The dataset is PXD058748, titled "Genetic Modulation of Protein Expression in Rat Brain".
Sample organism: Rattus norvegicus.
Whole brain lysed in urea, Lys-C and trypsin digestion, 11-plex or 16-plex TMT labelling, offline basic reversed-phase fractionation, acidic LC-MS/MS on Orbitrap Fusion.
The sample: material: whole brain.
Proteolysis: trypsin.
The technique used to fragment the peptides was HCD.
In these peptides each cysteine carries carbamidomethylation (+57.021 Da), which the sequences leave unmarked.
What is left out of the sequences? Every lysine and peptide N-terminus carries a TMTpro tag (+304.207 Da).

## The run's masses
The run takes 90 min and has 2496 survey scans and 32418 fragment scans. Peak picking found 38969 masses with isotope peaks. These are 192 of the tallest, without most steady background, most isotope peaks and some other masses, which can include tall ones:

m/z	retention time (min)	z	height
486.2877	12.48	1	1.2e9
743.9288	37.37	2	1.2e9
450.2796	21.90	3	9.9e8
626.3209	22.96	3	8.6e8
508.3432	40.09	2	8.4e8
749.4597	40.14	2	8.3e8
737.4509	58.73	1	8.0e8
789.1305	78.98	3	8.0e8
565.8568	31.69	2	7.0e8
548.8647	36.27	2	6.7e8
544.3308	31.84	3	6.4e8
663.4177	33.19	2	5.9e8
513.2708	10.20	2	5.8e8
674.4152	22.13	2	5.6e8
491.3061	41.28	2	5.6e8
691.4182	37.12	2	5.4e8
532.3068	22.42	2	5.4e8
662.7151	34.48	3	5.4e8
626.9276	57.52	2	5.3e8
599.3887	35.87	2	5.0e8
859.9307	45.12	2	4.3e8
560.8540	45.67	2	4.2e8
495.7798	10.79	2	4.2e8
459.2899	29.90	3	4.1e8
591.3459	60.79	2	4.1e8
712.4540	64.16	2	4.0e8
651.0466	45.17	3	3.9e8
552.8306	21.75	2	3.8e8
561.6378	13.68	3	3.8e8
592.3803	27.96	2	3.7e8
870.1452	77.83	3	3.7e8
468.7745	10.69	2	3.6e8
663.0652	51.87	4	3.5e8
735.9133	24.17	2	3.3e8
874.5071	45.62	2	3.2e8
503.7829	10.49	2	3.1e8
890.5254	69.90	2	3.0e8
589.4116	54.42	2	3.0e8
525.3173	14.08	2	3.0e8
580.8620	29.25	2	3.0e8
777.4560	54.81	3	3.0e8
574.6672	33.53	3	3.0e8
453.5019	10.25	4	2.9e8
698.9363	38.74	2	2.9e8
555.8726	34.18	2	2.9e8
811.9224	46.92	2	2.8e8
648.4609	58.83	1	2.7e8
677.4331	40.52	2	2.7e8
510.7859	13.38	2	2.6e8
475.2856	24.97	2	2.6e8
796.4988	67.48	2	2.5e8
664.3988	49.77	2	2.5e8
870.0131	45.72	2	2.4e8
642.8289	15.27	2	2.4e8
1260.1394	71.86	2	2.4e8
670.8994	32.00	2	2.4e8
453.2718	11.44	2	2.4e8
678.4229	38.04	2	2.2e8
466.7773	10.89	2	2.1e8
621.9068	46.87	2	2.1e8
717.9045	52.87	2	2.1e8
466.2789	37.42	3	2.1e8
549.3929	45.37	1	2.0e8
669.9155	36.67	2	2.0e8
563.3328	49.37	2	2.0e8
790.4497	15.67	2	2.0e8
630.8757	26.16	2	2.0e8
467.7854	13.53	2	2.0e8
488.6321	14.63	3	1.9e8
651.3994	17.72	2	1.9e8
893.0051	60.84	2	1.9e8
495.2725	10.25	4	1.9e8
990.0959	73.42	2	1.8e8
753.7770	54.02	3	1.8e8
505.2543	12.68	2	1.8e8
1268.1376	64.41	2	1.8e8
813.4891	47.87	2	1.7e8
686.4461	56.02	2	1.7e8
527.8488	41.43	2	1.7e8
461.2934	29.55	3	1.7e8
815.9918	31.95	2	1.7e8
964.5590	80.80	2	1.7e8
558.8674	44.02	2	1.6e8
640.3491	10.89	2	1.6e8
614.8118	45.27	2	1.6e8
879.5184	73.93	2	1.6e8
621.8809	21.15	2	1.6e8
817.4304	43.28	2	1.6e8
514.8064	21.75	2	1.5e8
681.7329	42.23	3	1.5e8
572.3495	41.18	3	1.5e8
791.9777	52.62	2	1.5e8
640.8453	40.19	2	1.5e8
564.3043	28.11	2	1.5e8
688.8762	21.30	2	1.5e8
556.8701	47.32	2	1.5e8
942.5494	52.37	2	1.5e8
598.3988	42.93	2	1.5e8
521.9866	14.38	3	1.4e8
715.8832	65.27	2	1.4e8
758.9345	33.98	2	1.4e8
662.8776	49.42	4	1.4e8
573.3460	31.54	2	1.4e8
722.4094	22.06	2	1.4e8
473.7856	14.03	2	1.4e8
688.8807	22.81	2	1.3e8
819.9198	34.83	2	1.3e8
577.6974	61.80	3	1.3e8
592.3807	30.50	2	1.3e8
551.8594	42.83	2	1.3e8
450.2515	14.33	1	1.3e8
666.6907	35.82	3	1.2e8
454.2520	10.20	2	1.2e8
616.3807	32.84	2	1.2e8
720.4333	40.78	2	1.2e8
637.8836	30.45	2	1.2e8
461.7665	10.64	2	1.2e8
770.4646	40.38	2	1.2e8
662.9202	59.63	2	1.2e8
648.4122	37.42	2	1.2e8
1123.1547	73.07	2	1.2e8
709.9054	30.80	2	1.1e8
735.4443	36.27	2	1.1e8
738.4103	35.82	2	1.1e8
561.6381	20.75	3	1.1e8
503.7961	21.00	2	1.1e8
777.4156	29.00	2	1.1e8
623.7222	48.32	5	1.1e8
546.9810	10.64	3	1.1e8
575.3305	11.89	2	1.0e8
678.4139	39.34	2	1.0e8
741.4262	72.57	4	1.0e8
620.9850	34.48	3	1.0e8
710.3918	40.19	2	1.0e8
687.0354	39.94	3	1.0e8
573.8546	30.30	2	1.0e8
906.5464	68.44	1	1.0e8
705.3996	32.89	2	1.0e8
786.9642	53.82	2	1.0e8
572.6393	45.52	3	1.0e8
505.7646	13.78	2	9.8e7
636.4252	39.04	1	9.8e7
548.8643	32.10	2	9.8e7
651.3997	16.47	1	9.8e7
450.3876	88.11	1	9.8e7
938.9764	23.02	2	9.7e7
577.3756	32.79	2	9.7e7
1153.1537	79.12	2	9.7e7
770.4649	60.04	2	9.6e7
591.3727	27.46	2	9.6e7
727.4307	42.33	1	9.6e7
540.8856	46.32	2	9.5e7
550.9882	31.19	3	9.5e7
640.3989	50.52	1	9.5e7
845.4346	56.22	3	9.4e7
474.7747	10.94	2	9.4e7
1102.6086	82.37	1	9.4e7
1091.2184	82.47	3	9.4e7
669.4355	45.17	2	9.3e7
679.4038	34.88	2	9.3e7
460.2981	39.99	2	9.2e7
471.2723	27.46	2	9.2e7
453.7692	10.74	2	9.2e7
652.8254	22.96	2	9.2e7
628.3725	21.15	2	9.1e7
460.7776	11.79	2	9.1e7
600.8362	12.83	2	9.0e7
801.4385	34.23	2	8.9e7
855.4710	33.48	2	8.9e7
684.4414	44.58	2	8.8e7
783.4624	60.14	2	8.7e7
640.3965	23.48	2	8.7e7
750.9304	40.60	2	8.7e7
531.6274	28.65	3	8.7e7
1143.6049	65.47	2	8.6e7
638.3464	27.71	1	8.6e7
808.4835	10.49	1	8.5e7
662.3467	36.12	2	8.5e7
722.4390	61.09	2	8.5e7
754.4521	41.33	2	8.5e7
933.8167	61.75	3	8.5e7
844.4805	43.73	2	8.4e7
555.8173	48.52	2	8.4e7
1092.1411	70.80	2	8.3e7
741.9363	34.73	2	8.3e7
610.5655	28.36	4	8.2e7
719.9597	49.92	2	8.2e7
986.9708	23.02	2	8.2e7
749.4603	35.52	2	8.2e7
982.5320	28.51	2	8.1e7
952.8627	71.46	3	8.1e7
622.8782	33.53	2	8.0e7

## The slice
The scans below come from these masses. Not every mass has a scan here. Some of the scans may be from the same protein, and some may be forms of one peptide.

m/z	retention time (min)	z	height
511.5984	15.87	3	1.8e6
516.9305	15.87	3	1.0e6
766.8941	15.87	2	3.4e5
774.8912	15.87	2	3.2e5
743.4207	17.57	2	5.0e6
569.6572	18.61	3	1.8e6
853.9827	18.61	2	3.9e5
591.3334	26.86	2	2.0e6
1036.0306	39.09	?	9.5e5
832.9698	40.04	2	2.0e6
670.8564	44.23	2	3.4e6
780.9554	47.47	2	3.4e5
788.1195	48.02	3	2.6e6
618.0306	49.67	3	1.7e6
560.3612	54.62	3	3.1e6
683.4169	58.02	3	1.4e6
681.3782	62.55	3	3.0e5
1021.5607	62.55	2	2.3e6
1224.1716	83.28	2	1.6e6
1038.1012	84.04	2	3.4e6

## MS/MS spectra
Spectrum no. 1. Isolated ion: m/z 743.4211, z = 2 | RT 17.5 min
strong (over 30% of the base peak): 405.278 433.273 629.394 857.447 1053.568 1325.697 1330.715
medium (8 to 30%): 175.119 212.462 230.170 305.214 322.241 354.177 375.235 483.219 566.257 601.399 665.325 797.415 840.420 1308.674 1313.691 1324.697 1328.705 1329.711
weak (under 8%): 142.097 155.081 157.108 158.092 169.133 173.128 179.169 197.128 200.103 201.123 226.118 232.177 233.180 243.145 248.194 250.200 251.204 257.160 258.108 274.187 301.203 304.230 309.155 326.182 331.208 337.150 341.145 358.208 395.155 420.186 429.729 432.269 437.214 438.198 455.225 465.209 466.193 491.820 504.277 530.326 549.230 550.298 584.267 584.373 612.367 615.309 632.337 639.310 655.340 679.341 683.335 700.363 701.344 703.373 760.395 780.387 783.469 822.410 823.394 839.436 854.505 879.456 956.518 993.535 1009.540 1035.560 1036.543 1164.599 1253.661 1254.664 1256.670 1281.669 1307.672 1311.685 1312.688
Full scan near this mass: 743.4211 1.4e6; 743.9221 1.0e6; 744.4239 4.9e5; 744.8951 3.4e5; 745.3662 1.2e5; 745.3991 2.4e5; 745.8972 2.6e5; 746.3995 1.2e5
Assignments:
  433.273 b1
  1053.568 y10
  857.447 y8
  405.278 a1
  629.394 b3
  175.119 y1
  305.214 whole tag
  354.177 internal PGAQ
  375.235 y3
  840.420 y8-NH3
  483.219 internal PGAQE
  601.399 a3
  530.326 b2
  584.267 internal PGAQET
  226.118 internal PGA
  1036.543 y10-NH3
  158.092 y1-NH3
  760.395 y7
  274.187 y2
  155.081 internal PG
  504.277 y4
  169.133 internal PV-CO
  173.128 internal TV-CO
  956.518 y9
  1035.560 y10-H2O
  703.373 y6
  258.108 internal QE
  201.123 internal TV
  632.337 y5
  854.505 b6
  839.436 y8-H2O
  257.160 y2-NH3
  197.128 internal PV
  358.208 y3-NH3
  615.309 y5-NH3
  783.469 b5
  550.298 internal PVPGAQ
  612.367 b3-NH3
  200.103 internal AQ
  157.108 y1-H2O
Leading candidate: QPVPGAQETVR (0.99)

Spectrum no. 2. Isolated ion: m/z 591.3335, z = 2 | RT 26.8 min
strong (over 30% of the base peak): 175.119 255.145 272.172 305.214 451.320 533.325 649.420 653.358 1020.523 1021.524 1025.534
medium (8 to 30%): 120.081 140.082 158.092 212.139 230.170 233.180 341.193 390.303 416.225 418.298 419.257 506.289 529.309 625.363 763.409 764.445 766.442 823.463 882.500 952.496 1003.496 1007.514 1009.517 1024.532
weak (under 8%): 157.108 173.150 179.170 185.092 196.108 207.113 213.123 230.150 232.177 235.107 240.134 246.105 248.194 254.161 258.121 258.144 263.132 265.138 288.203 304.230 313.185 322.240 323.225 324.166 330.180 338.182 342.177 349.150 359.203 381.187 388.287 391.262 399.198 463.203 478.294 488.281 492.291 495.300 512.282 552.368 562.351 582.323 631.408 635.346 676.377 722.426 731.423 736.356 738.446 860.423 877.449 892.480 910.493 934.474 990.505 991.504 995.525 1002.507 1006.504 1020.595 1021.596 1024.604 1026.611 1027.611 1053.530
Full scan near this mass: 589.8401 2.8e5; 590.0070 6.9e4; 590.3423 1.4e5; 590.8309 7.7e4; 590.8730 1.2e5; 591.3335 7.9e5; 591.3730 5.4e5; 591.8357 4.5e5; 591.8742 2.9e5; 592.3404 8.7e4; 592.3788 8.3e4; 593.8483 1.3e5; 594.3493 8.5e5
Assignments:
  255.145 y2-NH3
  653.358 b3
  305.214 whole tag
  272.172 y2
  175.119 y1
  506.289 b2
  158.092 y1-NH3
  823.463 b5
  419.257 b1
  120.081 imm. F
  766.442 b4
  625.363 a3
  763.409 y7
  416.225 y4
  529.309 y5
  341.193 y3-H2O
  882.500 a6
  910.493 b6
  676.377 y6
  359.203 y3
  488.281 b2-H2O
  892.480 b6-H2O
  635.346 b3-H2O
  342.177 y3-NH3
  478.294 a2
  254.161 y2-H2O
  582.323 p-H2O^2
  157.108 y1-H2O
  512.282 y5-NH3
  738.446 a4
  391.262 a1
  399.198 y4-NH3
  240.134 internal LGS-H2O
  258.144 internal LGS
  330.180 y6-NH3^2
Leading candidate: NSFLGSPR (0.99)

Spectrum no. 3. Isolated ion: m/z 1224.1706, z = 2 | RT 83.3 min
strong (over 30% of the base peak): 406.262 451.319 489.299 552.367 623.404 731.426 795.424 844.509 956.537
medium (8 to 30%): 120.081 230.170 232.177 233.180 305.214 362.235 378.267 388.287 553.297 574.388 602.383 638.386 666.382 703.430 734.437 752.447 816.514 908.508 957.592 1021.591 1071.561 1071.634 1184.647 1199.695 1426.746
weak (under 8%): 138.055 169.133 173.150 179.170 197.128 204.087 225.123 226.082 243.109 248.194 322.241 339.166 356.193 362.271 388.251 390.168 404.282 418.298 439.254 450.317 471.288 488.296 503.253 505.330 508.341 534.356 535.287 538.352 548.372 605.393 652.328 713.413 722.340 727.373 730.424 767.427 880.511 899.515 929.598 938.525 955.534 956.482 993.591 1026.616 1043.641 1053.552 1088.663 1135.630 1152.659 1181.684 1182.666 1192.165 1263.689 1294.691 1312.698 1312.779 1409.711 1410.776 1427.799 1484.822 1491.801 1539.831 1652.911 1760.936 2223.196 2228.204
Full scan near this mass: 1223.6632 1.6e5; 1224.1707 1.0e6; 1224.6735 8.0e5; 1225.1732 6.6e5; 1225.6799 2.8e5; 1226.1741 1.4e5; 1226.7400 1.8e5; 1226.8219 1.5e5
Assignments:
  731.426 b4-CH4SO
  451.319 y1
  844.509 b5-CH4SO
  956.537 y6
  406.262 b1
  552.367 y2
  623.404 y3
  795.424 b4
  489.299 b2-CH4SO
  305.214 whole tag
  602.383 b3-CH4SO
  908.508 b5
  752.447 y4
  957.592 b6-CH4SO
  1071.561 y7
  553.297 b2
  1071.634 b7-CH4SO
  666.382 b3
  378.267 a1
  1184.647 y8
  1199.695 b8-CH4SO
  1021.591 b6
  734.437 y4-H2O
  638.386 a3
  1426.746 y10
  120.081 imm. F
  1427.799 b10-CH4SO
  767.427 a4
  899.515 y5
  1135.630 b7
  880.511 a5
  1263.689 b8
  938.525 y6-H2O
  1760.936 b13-CH4SO
  243.109 internal NQ
  1539.831 y11
  1312.698 y9
  535.287 b2-H2O
  1312.779 b9-CH4SO
  1053.552 y7-H2O
  1652.911 y12
  356.193 internal LNQ
  1192.165 p-CH4SO^2
  1491.801 b10
  534.356 y2-H2O
  1484.822 b11-CH4SO
  1294.691 y9-H2O
  993.591 a6
  503.253 internal M(ox)LEL
  605.393 y3-H2O
  1409.711 y10-NH3
  390.168 internal M(ox)LE
Leading candidate: TM(ox)LELLNQLDGFEATK (0.99)

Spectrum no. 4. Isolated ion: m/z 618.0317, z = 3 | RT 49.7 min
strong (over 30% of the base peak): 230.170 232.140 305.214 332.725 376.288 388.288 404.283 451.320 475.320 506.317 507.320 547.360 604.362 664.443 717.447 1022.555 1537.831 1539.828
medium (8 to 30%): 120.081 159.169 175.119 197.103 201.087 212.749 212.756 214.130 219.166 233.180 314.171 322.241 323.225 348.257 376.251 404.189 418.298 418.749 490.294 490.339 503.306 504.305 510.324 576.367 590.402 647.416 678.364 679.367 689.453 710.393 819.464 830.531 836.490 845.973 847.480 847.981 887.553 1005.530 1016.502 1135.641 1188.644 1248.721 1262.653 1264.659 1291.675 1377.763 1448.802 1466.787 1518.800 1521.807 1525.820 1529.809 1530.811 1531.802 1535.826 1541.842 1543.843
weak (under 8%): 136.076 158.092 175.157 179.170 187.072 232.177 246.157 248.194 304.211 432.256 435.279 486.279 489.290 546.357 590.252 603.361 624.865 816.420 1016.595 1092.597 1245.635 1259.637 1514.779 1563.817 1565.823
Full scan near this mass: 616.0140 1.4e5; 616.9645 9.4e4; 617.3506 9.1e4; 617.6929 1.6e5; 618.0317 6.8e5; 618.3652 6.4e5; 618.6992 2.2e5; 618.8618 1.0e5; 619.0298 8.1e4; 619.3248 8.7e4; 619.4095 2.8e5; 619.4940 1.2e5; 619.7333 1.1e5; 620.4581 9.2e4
Assignments:
  604.362 b3
  404.283 b1
  451.320 y1
  305.214 whole tag
  332.725 y3^2
  717.447 b4
  664.443 y3
  376.288 a1
  475.320 b2
  1022.555 y7
  1135.641 y8
  830.531 b5
  1448.802 y11
  647.416 y3-NH3
  836.490 y5
  1188.644 b9
  314.171 internal AEL
  1248.721 y9
  887.553 b6
  214.130 internal GR
  418.749 y5^2
  1377.763 y10
  689.453 a4
  1005.530 y7-NH3
  576.367 a3
  819.464 y5-NH3
  201.087 internal AE
  624.865 y9^2
  187.072 internal GE
  1016.595 b7
  304.211 y2^2
Leading candidate: VAELLGEGDGRK (0.99)

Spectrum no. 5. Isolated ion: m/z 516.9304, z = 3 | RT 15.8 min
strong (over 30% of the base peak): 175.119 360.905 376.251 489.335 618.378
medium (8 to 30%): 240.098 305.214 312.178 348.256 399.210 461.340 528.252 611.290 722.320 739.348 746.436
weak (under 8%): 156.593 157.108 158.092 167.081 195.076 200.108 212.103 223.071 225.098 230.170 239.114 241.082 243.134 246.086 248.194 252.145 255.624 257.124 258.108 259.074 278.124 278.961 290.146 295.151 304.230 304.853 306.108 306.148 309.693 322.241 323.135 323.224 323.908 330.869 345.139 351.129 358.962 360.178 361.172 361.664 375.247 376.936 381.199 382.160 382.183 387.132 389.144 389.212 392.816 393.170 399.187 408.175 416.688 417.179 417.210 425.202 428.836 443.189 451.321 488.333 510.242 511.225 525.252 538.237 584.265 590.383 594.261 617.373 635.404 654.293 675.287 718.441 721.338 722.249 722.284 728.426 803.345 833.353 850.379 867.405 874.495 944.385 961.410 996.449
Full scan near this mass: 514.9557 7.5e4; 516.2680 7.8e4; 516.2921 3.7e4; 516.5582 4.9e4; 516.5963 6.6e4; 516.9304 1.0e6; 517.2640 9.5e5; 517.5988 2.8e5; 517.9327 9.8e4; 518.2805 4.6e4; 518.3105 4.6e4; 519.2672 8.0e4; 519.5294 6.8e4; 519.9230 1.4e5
Assignments:
  376.251 b1
  489.335 b2
  175.119 y1
  618.378 b3
  399.210 y3
  611.290 y5-CH4SO
  528.252 y4
  240.098 internal EQ-H2O
  348.256 a1
  739.348 y6-CH4SO
  746.436 b4
  305.214 whole tag
  312.178 y2
  461.340 a2
  510.242 y4-H2O
  590.383 a3
  675.287 y5
  158.092 y1-NH3
  225.098 internal SH
  258.108 internal EQ
  382.183 y3-NH3
  243.134 internal LE
  156.593 y2^2
  874.495 b5
  295.151 y2-NH3
  718.441 a4
  381.199 y3-H2O
  803.345 y6
  255.624 y4-H2O^2
  867.405 y7-CH4SO
  996.449 y8-CH4SO
  257.124 internal QQ
  728.426 b4-H2O
  511.225 y4-NH3
  157.108 y1-H2O
  393.170 y6-H2O^2
  200.108 y3^2
Leading candidate: ALEQQM(ox)ESHR (0.99)

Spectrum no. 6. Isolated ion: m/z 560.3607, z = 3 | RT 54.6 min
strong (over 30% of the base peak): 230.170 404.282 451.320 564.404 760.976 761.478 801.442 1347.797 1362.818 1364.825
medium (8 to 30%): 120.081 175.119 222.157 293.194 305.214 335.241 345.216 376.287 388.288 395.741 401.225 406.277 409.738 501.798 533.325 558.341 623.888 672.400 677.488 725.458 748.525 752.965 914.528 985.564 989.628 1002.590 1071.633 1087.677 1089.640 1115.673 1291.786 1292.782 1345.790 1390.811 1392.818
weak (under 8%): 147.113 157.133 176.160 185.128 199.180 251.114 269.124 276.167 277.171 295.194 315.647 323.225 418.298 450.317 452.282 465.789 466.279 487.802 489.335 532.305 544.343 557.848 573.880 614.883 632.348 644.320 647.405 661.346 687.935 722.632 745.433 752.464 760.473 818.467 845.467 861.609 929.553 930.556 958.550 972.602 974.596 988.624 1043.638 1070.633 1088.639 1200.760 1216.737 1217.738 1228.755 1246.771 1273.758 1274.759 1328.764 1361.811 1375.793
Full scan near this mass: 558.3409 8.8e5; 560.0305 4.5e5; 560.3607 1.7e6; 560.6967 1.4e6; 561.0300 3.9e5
Assignments:
  451.320 y1
  564.404 y2
  404.282 b1
  801.442 b4-NH3
  305.214 whole tag
  1087.677 a7
  533.325 b2
  558.341 b7^2
  672.400 b3-NH3
  376.287 a1
  1002.590 b6
  677.488 y3
  345.216 b3^2
  501.798 b6^2
  409.738 b4^2
  748.525 y4
  985.564 b6-NH3
  401.225 b4-NH3^2
  1115.673 b7
  914.528 b5-NH3
  614.883 b8^2
  1228.755 b8
  974.596 a6
  1200.760 a8
  818.467 b4
  861.609 y5
  573.880 y7^2
  466.279 b5^2
Leading candidate: VEREIAILK (0.99)

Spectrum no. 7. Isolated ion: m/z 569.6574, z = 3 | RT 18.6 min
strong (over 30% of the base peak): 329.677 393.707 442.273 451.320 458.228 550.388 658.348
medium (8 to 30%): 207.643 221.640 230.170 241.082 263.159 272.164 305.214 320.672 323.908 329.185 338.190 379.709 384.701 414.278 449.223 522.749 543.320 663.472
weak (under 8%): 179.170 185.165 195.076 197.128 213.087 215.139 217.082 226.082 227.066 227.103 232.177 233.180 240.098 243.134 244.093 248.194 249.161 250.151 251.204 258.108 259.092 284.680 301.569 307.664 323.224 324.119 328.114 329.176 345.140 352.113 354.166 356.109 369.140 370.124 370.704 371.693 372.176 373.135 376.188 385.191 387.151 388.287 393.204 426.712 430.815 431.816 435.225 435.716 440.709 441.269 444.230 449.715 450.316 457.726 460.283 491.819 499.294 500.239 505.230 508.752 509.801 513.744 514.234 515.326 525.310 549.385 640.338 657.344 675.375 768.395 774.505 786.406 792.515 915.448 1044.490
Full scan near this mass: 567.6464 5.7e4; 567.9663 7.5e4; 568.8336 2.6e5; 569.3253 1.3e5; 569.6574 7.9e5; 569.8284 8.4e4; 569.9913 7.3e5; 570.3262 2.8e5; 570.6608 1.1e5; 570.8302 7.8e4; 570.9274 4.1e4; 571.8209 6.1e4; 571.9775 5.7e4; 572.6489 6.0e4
Assignments:
  451.320 y1
  550.388 y2
  329.677 b3^2
  658.348 b3
  442.273 b1
  393.707 b4^2
  458.228 b5^2
  522.749 b6^2
  320.672 b3-H2O^2
  414.278 a1
  663.472 y3
  221.640 b1^2
  384.701 b4-H2O^2
  305.214 whole tag
  241.082 internal EE-H2O
  543.320 b2
  449.223 b5-H2O^2
  272.164 b2^2
  263.159 b2-H2O^2
  513.744 b6-H2O^2
  786.406 b4
  258.108 internal QE
  387.151 internal QEE
  514.234 b6-NH3^2
  259.092 internal EE
  792.515 y4
  240.098 internal QE-H2O
  369.140 internal QEE-H2O
  244.093 internal DQ
  640.338 b3-H2O
  217.082 internal TD
  449.715 b5-NH3^2
  385.191 b4-NH3^2
  915.448 b5
  1044.490 b6
  774.505 y4-H2O
  215.139 internal EL-CO
  345.140 internal TDQ
  243.134 internal EL
  525.310 y6^2
  354.166 internal EEL-H2O
  515.326 a2
  373.135 internal DQE
  768.395 b4-H2O
  372.176 internal EEL
Leading candidate: HTDQEELVK (0.99)

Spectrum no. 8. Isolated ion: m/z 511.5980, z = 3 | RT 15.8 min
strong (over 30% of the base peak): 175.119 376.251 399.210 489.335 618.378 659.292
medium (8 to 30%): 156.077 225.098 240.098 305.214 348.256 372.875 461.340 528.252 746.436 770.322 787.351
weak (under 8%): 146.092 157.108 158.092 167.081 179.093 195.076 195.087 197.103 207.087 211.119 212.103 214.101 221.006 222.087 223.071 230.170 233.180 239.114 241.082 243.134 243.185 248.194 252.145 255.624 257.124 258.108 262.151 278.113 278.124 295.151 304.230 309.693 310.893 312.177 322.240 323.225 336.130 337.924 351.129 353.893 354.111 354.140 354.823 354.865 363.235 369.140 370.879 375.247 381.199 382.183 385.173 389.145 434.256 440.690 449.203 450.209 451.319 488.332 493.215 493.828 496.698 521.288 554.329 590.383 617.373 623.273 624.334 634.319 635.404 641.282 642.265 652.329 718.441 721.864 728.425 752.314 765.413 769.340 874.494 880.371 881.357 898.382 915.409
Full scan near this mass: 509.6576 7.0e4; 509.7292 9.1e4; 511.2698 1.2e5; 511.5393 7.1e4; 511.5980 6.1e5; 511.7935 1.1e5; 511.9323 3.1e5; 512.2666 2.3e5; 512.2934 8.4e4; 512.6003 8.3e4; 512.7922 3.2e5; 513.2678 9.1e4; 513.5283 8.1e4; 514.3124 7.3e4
Relative to scan 5, the neutral mass is about 16.00 Da lighter. Shared peaks include that scan's b2, b3, b4, b5, y1, y2, y3 and y4. Moved by the same mass: that scan's y5 to 659.292, y6 to 787.351.
Assignments:
  376.251 b1
  489.335 b2
  618.378 b3
  175.119 y1
  659.292 y5
  399.210 y3
  528.252 y4
  240.098 internal EQ-H2O
  348.256 a1
  305.214 whole tag
  787.351 y6
  225.098 internal SH
  770.322 y6-NH3
  461.340 a2
  746.436 b4
  312.177 y2
  590.383 a3
  158.092 y1-NH3
  769.340 y6-H2O
  295.151 y2-NH3
  898.382 y7-NH3
  257.124 internal QQ
  258.108 internal EQ
  243.134 internal LE
  382.183 y3-NH3
  389.145 internal QME
  336.130 internal ESH-H2O
  197.103 internal SH-CO
  718.441 a4
  915.409 y7
  385.173 y6-H2O^2
  874.494 b5
  255.624 y4-H2O^2
  641.282 y5-H2O
  381.199 y3-H2O
  157.108 y1-H2O
  354.140 internal ESH
  207.087 internal SH-H2O
  728.425 b4-H2O
  642.265 y5-NH3
  449.203 y7-H2O^2
Leading candidate: ALEQQMESHR (0.99)

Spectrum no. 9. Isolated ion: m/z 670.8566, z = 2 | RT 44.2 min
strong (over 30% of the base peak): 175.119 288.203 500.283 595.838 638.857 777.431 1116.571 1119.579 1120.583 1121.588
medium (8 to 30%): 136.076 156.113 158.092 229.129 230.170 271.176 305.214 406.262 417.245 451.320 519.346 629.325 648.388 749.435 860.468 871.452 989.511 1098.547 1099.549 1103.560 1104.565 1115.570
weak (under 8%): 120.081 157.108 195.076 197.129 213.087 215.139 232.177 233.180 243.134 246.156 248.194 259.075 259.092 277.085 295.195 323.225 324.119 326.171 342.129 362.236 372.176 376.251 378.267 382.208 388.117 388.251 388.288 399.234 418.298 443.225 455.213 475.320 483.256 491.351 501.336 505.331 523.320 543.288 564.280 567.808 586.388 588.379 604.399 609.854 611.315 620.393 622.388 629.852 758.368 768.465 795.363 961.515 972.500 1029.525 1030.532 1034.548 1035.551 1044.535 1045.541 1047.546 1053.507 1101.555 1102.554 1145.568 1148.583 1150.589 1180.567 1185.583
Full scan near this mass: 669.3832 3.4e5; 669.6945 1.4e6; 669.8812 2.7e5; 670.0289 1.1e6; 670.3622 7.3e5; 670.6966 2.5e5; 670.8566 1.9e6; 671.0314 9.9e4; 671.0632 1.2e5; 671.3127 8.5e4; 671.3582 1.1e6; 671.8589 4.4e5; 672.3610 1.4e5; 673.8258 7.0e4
Assignments:
  288.203 y2
  638.857 p-CH4SO^2
  175.119 y1
  500.283 y4-CH4SO
  777.431 b4
  648.388 b3
  406.262 b1
  629.325 y5-CH4SO
  989.511 b6-CH4SO
  519.346 b2
  158.092 y1-NH3
  271.176 y2-NH3
  860.468 b5-CH4SO
  305.214 whole tag
  749.435 a4
  871.452 y7-CH4SO
  417.245 y3
  758.368 y6-CH4SO
  620.393 a3
  378.267 a1
  157.108 y1-H2O
  491.351 a2
  372.176 internal LEE
  501.336 b2-H2O
  399.234 y3-H2O
  1148.583 b7-H2O
  1053.507 b6
  564.280 y4
Leading candidate: TLEEM(ox)ELR (0.99)

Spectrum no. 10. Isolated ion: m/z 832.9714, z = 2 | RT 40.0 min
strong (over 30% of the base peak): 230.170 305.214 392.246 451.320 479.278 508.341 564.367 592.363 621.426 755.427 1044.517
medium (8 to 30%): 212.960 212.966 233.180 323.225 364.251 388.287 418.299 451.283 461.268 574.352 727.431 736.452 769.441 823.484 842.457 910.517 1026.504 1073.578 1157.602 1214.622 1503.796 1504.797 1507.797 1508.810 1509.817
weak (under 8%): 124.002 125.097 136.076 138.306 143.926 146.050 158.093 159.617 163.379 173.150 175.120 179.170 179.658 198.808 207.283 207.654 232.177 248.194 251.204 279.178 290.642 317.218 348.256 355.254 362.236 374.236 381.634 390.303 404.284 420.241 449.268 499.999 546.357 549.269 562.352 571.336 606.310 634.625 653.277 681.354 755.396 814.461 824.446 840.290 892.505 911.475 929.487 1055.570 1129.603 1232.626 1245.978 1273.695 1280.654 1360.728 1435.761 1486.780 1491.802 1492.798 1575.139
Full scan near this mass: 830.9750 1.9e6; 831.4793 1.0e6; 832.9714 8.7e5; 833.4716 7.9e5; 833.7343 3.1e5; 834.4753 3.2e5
Assignments:
  1044.517 b7
  508.341 y2
  621.426 y3
  479.278 b2
  592.363 b3
  451.320 y1
  392.246 b1
  755.427 b4
  305.214 whole tag
  564.367 a3
  910.517 y6
  1157.602 b8
  461.268 b2-H2O
  823.484 y5
  727.431 a4
  842.457 b5
  451.283 a2
  574.352 b3-H2O
  364.251 a1
  736.452 y4
  1073.578 y7
  1026.504 b7-H2O
  1214.622 b9
  929.487 b6
  1129.603 a8
  136.076 imm. Y
  911.475 b6-H2O
  814.461 a5
  892.505 y6-H2O
  1273.695 y9
  1055.570 y7-H2O
Leading candidate: SSLYSSDIGK (0.99)

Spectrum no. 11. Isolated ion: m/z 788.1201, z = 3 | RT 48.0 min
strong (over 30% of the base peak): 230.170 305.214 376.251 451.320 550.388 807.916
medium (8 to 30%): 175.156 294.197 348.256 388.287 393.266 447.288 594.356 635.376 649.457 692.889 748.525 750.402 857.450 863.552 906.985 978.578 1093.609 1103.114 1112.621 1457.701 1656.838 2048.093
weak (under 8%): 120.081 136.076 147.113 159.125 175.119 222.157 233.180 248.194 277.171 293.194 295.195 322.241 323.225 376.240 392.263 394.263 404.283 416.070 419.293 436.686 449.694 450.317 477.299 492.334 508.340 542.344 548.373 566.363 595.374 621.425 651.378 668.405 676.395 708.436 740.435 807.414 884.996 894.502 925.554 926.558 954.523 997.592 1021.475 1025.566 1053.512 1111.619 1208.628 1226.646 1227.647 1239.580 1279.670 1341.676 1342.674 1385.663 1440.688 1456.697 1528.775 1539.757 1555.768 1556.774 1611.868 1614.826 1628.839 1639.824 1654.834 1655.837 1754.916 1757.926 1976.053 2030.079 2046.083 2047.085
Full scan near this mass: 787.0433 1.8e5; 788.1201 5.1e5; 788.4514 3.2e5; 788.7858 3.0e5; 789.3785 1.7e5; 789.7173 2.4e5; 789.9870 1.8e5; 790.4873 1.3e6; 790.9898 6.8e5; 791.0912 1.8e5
Assignments:
  451.320 y1
  550.388 y2
  376.251 b1
  807.916 b10^2
  305.214 whole tag
  447.288 b2
  649.457 y3
  748.525 y4
  594.356 b3
  348.256 a1
  857.450 b11^2
  635.376 b7^2
  750.402 b9^2
  692.889 b8^2
  906.985 b12^2
  863.552 y5
  1093.609 y7
  978.578 y6
  542.344 b5^2
  566.363 a3
  651.378 b4
  708.436 internal AFGK
  676.395 internal GKAD
  120.081 imm. F
  1614.826 b10
  1279.670 y9
  419.293 a2
  884.996 y11^2
  1208.628 y8
Leading candidate: AAFGKADDDDVVVK (0.99)

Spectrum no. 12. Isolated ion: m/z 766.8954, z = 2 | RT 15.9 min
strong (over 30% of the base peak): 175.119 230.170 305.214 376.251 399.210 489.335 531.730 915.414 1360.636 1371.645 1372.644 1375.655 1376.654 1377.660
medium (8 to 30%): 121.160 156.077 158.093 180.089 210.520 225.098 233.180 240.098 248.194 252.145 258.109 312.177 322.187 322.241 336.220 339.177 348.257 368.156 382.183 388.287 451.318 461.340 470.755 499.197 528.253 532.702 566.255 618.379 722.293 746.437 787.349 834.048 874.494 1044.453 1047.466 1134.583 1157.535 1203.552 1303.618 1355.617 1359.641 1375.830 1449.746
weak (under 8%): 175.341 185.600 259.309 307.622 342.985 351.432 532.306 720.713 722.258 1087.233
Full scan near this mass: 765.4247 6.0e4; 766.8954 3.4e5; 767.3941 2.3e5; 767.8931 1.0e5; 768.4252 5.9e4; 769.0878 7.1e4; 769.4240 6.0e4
The same neutral mass as scan 8, in a different charge state and at about the same time. Recurring here: that scan's b4, b5, y1, y2, y3, y4, y6 and y7.
Assignments:
  175.119 y1
  399.210 y3
  376.251 b1
  915.414 y7
  305.214 whole tag
  489.335 b2
  874.494 b5
  348.257 a1
  618.379 b3
  746.437 b4
  1157.535 y9
  158.093 y1-NH3
  528.253 y4
  382.183 y3-NH3
  312.177 y2
  787.349 y6
  1044.453 y8
  1134.583 b7
  461.340 a2
Leading candidate: ALEQQMESHR (0.99)

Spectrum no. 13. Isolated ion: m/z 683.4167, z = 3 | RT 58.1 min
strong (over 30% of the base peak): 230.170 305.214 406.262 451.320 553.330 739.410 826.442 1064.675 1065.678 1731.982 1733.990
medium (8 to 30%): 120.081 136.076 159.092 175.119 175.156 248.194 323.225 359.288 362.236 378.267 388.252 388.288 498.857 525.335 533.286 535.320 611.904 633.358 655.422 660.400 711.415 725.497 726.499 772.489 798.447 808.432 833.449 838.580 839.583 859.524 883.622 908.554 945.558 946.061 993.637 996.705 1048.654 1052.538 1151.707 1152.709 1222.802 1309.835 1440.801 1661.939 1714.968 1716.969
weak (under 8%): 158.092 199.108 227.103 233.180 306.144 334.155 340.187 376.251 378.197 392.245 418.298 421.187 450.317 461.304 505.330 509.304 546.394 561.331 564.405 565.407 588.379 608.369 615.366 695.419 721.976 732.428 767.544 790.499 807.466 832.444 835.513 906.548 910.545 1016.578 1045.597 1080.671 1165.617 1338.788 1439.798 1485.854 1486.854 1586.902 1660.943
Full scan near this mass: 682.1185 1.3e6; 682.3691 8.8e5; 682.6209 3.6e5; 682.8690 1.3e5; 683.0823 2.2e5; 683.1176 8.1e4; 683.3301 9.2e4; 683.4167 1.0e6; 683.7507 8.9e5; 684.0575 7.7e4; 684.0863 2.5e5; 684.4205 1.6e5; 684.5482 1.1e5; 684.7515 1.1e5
Assignments:
  451.320 y1
  406.262 b1
  305.214 whole tag
  553.330 b2
  826.442 b4
  739.410 b3
  1222.802 y5
  711.415 a3
  120.081 imm. F
  611.904 y5^2
  525.335 a2
  159.092 imm. W
  1052.538 b6
  535.320 b2-H2O
  1309.835 y6
  378.267 a1
  772.489 internal PELK
  498.857 y3^2
  883.622 y2
  798.447 a4
  808.432 b4-H2O
  655.422 y6^2
  996.705 y3
  1165.617 b7
  340.187 internal PEL
  421.187 internal FWS
Leading candidate: TFWSPELKK (0.99)

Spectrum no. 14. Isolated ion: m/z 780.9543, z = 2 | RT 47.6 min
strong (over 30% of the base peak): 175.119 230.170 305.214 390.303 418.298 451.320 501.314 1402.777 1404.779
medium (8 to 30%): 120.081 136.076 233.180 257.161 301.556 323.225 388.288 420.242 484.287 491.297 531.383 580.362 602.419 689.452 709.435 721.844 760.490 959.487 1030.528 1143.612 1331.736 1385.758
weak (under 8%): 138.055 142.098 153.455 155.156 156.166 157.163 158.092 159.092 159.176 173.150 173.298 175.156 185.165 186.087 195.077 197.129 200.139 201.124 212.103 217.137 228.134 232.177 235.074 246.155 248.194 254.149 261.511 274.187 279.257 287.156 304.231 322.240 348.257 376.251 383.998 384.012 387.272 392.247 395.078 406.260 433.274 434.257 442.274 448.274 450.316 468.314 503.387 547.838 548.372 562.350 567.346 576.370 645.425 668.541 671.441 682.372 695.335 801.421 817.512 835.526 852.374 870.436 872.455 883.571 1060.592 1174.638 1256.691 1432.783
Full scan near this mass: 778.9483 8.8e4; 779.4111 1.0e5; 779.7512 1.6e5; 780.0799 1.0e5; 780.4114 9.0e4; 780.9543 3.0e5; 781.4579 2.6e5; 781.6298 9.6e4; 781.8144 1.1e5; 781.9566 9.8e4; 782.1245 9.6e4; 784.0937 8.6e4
Assignments:
  501.314 y4
  418.298 b1
  175.119 y1
  390.303 a1
  305.214 whole tag
  531.383 b2
  1143.612 y11
  1030.528 y10
  689.452 b4
  959.487 y9
  484.287 y4-NH3
  602.419 b3
  257.161 y2-NH3
  760.490 b5
  158.092 y1-NH3
  801.421 y7
  1174.638 b9
  671.441 b4-H2O
  817.512 b6
  387.272 y3
  1060.592 b8
  872.455 y8
  503.387 a2
  274.187 y2
Leading candidate: LLASAGQDNIVR (0.99)

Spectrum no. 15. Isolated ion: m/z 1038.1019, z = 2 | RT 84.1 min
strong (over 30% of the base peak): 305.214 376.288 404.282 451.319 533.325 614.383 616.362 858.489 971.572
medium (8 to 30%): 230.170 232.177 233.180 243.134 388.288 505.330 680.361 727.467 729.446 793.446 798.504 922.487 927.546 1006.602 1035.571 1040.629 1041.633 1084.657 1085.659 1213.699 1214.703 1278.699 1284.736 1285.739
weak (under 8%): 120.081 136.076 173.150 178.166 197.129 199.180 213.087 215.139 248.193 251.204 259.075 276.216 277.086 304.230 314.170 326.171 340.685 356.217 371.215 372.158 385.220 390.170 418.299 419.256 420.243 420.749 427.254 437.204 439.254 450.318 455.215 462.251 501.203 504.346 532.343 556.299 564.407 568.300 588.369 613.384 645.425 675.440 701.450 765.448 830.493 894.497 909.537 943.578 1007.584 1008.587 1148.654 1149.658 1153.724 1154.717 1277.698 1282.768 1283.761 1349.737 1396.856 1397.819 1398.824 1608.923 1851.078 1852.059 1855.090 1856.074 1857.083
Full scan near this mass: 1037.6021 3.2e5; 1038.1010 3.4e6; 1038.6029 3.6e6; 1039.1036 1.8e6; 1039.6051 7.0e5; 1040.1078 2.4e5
Assignments:
  404.282 b1
  451.319 y1
  614.383 y2
  858.489 b5-CH4SO
  376.288 a1
  533.325 b2
  305.214 whole tag
  971.572 b6-CH4SO
  616.362 b3-CH4SO
  922.487 b5
  729.446 b4-CH4SO
  727.467 y3
  798.504 y4
  1085.659 b7-CH4SO iso1
  927.546 y5
  1084.657 b7-CH4SO
  680.361 b3
  1035.571 b6
  243.134 internal LE
  1213.699 b8-CH4SO
  1041.633 y6 iso1
  1284.736 b9-CH4SO
  505.330 a2
  1040.629 y6
  793.446 b4
  314.170 internal IEA
  136.076 imm. Y
  909.537 y5-H2O
  1148.654 b7
  1283.761 y8 iso1
  356.217 internal LEI
  1277.698 b8
  1397.819 b10-CH4SO
  765.448 a4
  427.254 internal IIEA
  372.158 internal EM(ox)L-H2O
  390.170 internal EM(ox)L
  1153.724 y7
  894.497 a5
  1282.768 y8
  277.086 internal EM(ox)
  215.139 internal LE-CO
  259.075 internal EM(ox)-H2O
Leading candidate: VEM(ox)LEIIEAIYK (0.99)

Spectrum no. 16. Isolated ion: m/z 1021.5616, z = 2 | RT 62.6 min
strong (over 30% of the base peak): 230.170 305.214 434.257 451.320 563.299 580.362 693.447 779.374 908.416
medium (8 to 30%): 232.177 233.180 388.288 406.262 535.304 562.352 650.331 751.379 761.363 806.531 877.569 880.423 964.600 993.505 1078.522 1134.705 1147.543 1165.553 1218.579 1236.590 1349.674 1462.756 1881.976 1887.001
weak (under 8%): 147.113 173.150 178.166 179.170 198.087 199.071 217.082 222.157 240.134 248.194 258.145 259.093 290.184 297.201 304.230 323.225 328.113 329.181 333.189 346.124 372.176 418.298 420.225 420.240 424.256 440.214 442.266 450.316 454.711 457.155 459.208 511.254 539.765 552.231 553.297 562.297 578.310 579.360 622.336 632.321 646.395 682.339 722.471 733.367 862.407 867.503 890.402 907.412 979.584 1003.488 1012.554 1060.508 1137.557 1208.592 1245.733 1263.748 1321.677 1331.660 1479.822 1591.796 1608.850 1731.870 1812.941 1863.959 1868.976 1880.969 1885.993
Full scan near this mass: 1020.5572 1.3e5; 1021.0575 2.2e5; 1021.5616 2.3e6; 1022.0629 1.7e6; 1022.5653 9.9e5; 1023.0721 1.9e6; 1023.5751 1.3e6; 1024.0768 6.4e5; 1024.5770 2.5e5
Assignments:
  451.320 y1
  908.416 b5
  434.257 b1
  580.362 y2
  779.374 b4
  693.447 y3
  563.299 b2
  305.214 whole tag
  1078.522 b7
  1165.553 b8
  1218.579 b9-H2O
  806.531 y4
  650.331 b3
  1349.674 b10
  1236.590 b9
  880.423 a5
  1147.543 b8-H2O
  406.262 a1
  877.569 y5
  751.379 a4
  1134.705 y8
  964.600 y6
  535.304 a2
  562.352 y2-H2O
  761.363 b4-H2O
  1462.756 b11
  1137.557 a8
  622.336 a3
  632.321 b3-H2O
  1591.796 b12
  890.402 b5-H2O
  1208.592 a9
  1331.660 b10-H2O
  258.145 internal LGS
  1479.822 y11
  1321.677 a10
  1263.748 y9
  259.093 internal EE
  329.181 internal LGSA
  1003.488 b6-H2O
  346.124 internal ESE
  328.113 internal ESE-H2O
  1012.554 p-H2O^2
  1245.733 y9-H2O
  199.071 internal ES-H2O
  217.082 internal ES
  1608.850 y12
  240.134 internal LGS-H2O
  1060.508 b7-H2O
  372.176 internal EEL
  459.208 internal SEEL
Leading candidate: EESEELGSALLEK (0.99)

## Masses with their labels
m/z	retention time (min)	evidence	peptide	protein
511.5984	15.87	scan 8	ALEQQMESHR	Kif5c
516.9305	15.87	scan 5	ALEQQM(ox)ESHR	Kif5c
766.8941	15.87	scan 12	ALEQQMESHR	Kif5c
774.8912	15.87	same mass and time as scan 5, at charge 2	ALEQQM(ox)ESHR	Kif5c
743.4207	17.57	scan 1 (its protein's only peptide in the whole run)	QPVPGAQETVR	Cpt1c (rests on one peptide)
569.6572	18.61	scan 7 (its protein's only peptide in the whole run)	HTDQEELVK	Col6a3 (rests on one peptide)
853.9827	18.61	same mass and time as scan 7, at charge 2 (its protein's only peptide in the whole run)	HTDQEELVK	Col6a3 (rests on one peptide)
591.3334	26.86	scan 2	NSFLGSPR	Brsk2 (or a close relative)
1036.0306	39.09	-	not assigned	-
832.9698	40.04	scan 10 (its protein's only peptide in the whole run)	SSLYSSDIGK	Dhtkd1 (rests on one peptide)
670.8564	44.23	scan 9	TLEEM(ox)ELR	Erc2 (or a close relative)
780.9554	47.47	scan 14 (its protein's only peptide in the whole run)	LLASAGQDNIVR	Wdr44 (rests on one peptide)
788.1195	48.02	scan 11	AAFGKADDDDVVVK	Tln2
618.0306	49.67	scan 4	VAELLGEGDGRK	Klc4
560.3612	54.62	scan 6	VEREIAILK	Brsk2 (or a close relative)
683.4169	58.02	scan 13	TFWSPELKK	Erc2 (or a close relative)
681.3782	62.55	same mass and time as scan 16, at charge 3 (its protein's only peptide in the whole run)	EESEELGSALLEK	Pja2 (rests on one peptide)
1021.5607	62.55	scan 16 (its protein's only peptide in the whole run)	EESEELGSALLEK	Pja2 (rests on one peptide)
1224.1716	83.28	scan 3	TM(ox)LELLNQLDGFEATK	Psmc5
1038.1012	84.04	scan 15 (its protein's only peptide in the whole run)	VEM(ox)LEIIEAIYK	Vsnl1 (rests on one peptide)

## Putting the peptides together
- Scans 2 and 6: 2 peptides of BR serine/threonine kinase 2 (Brsk2, A0A8I6ABA6). These scans cover residues 64-72 and 607-614 of its 797 residues. Each could also come from a close relative.
- Scans 9 and 13: 2 peptides of ERC protein 2 (Erc2, Q8K3M6). These scans cover residues 184-192 and 283-290 of its 957 residues. Each could also come from a close relative.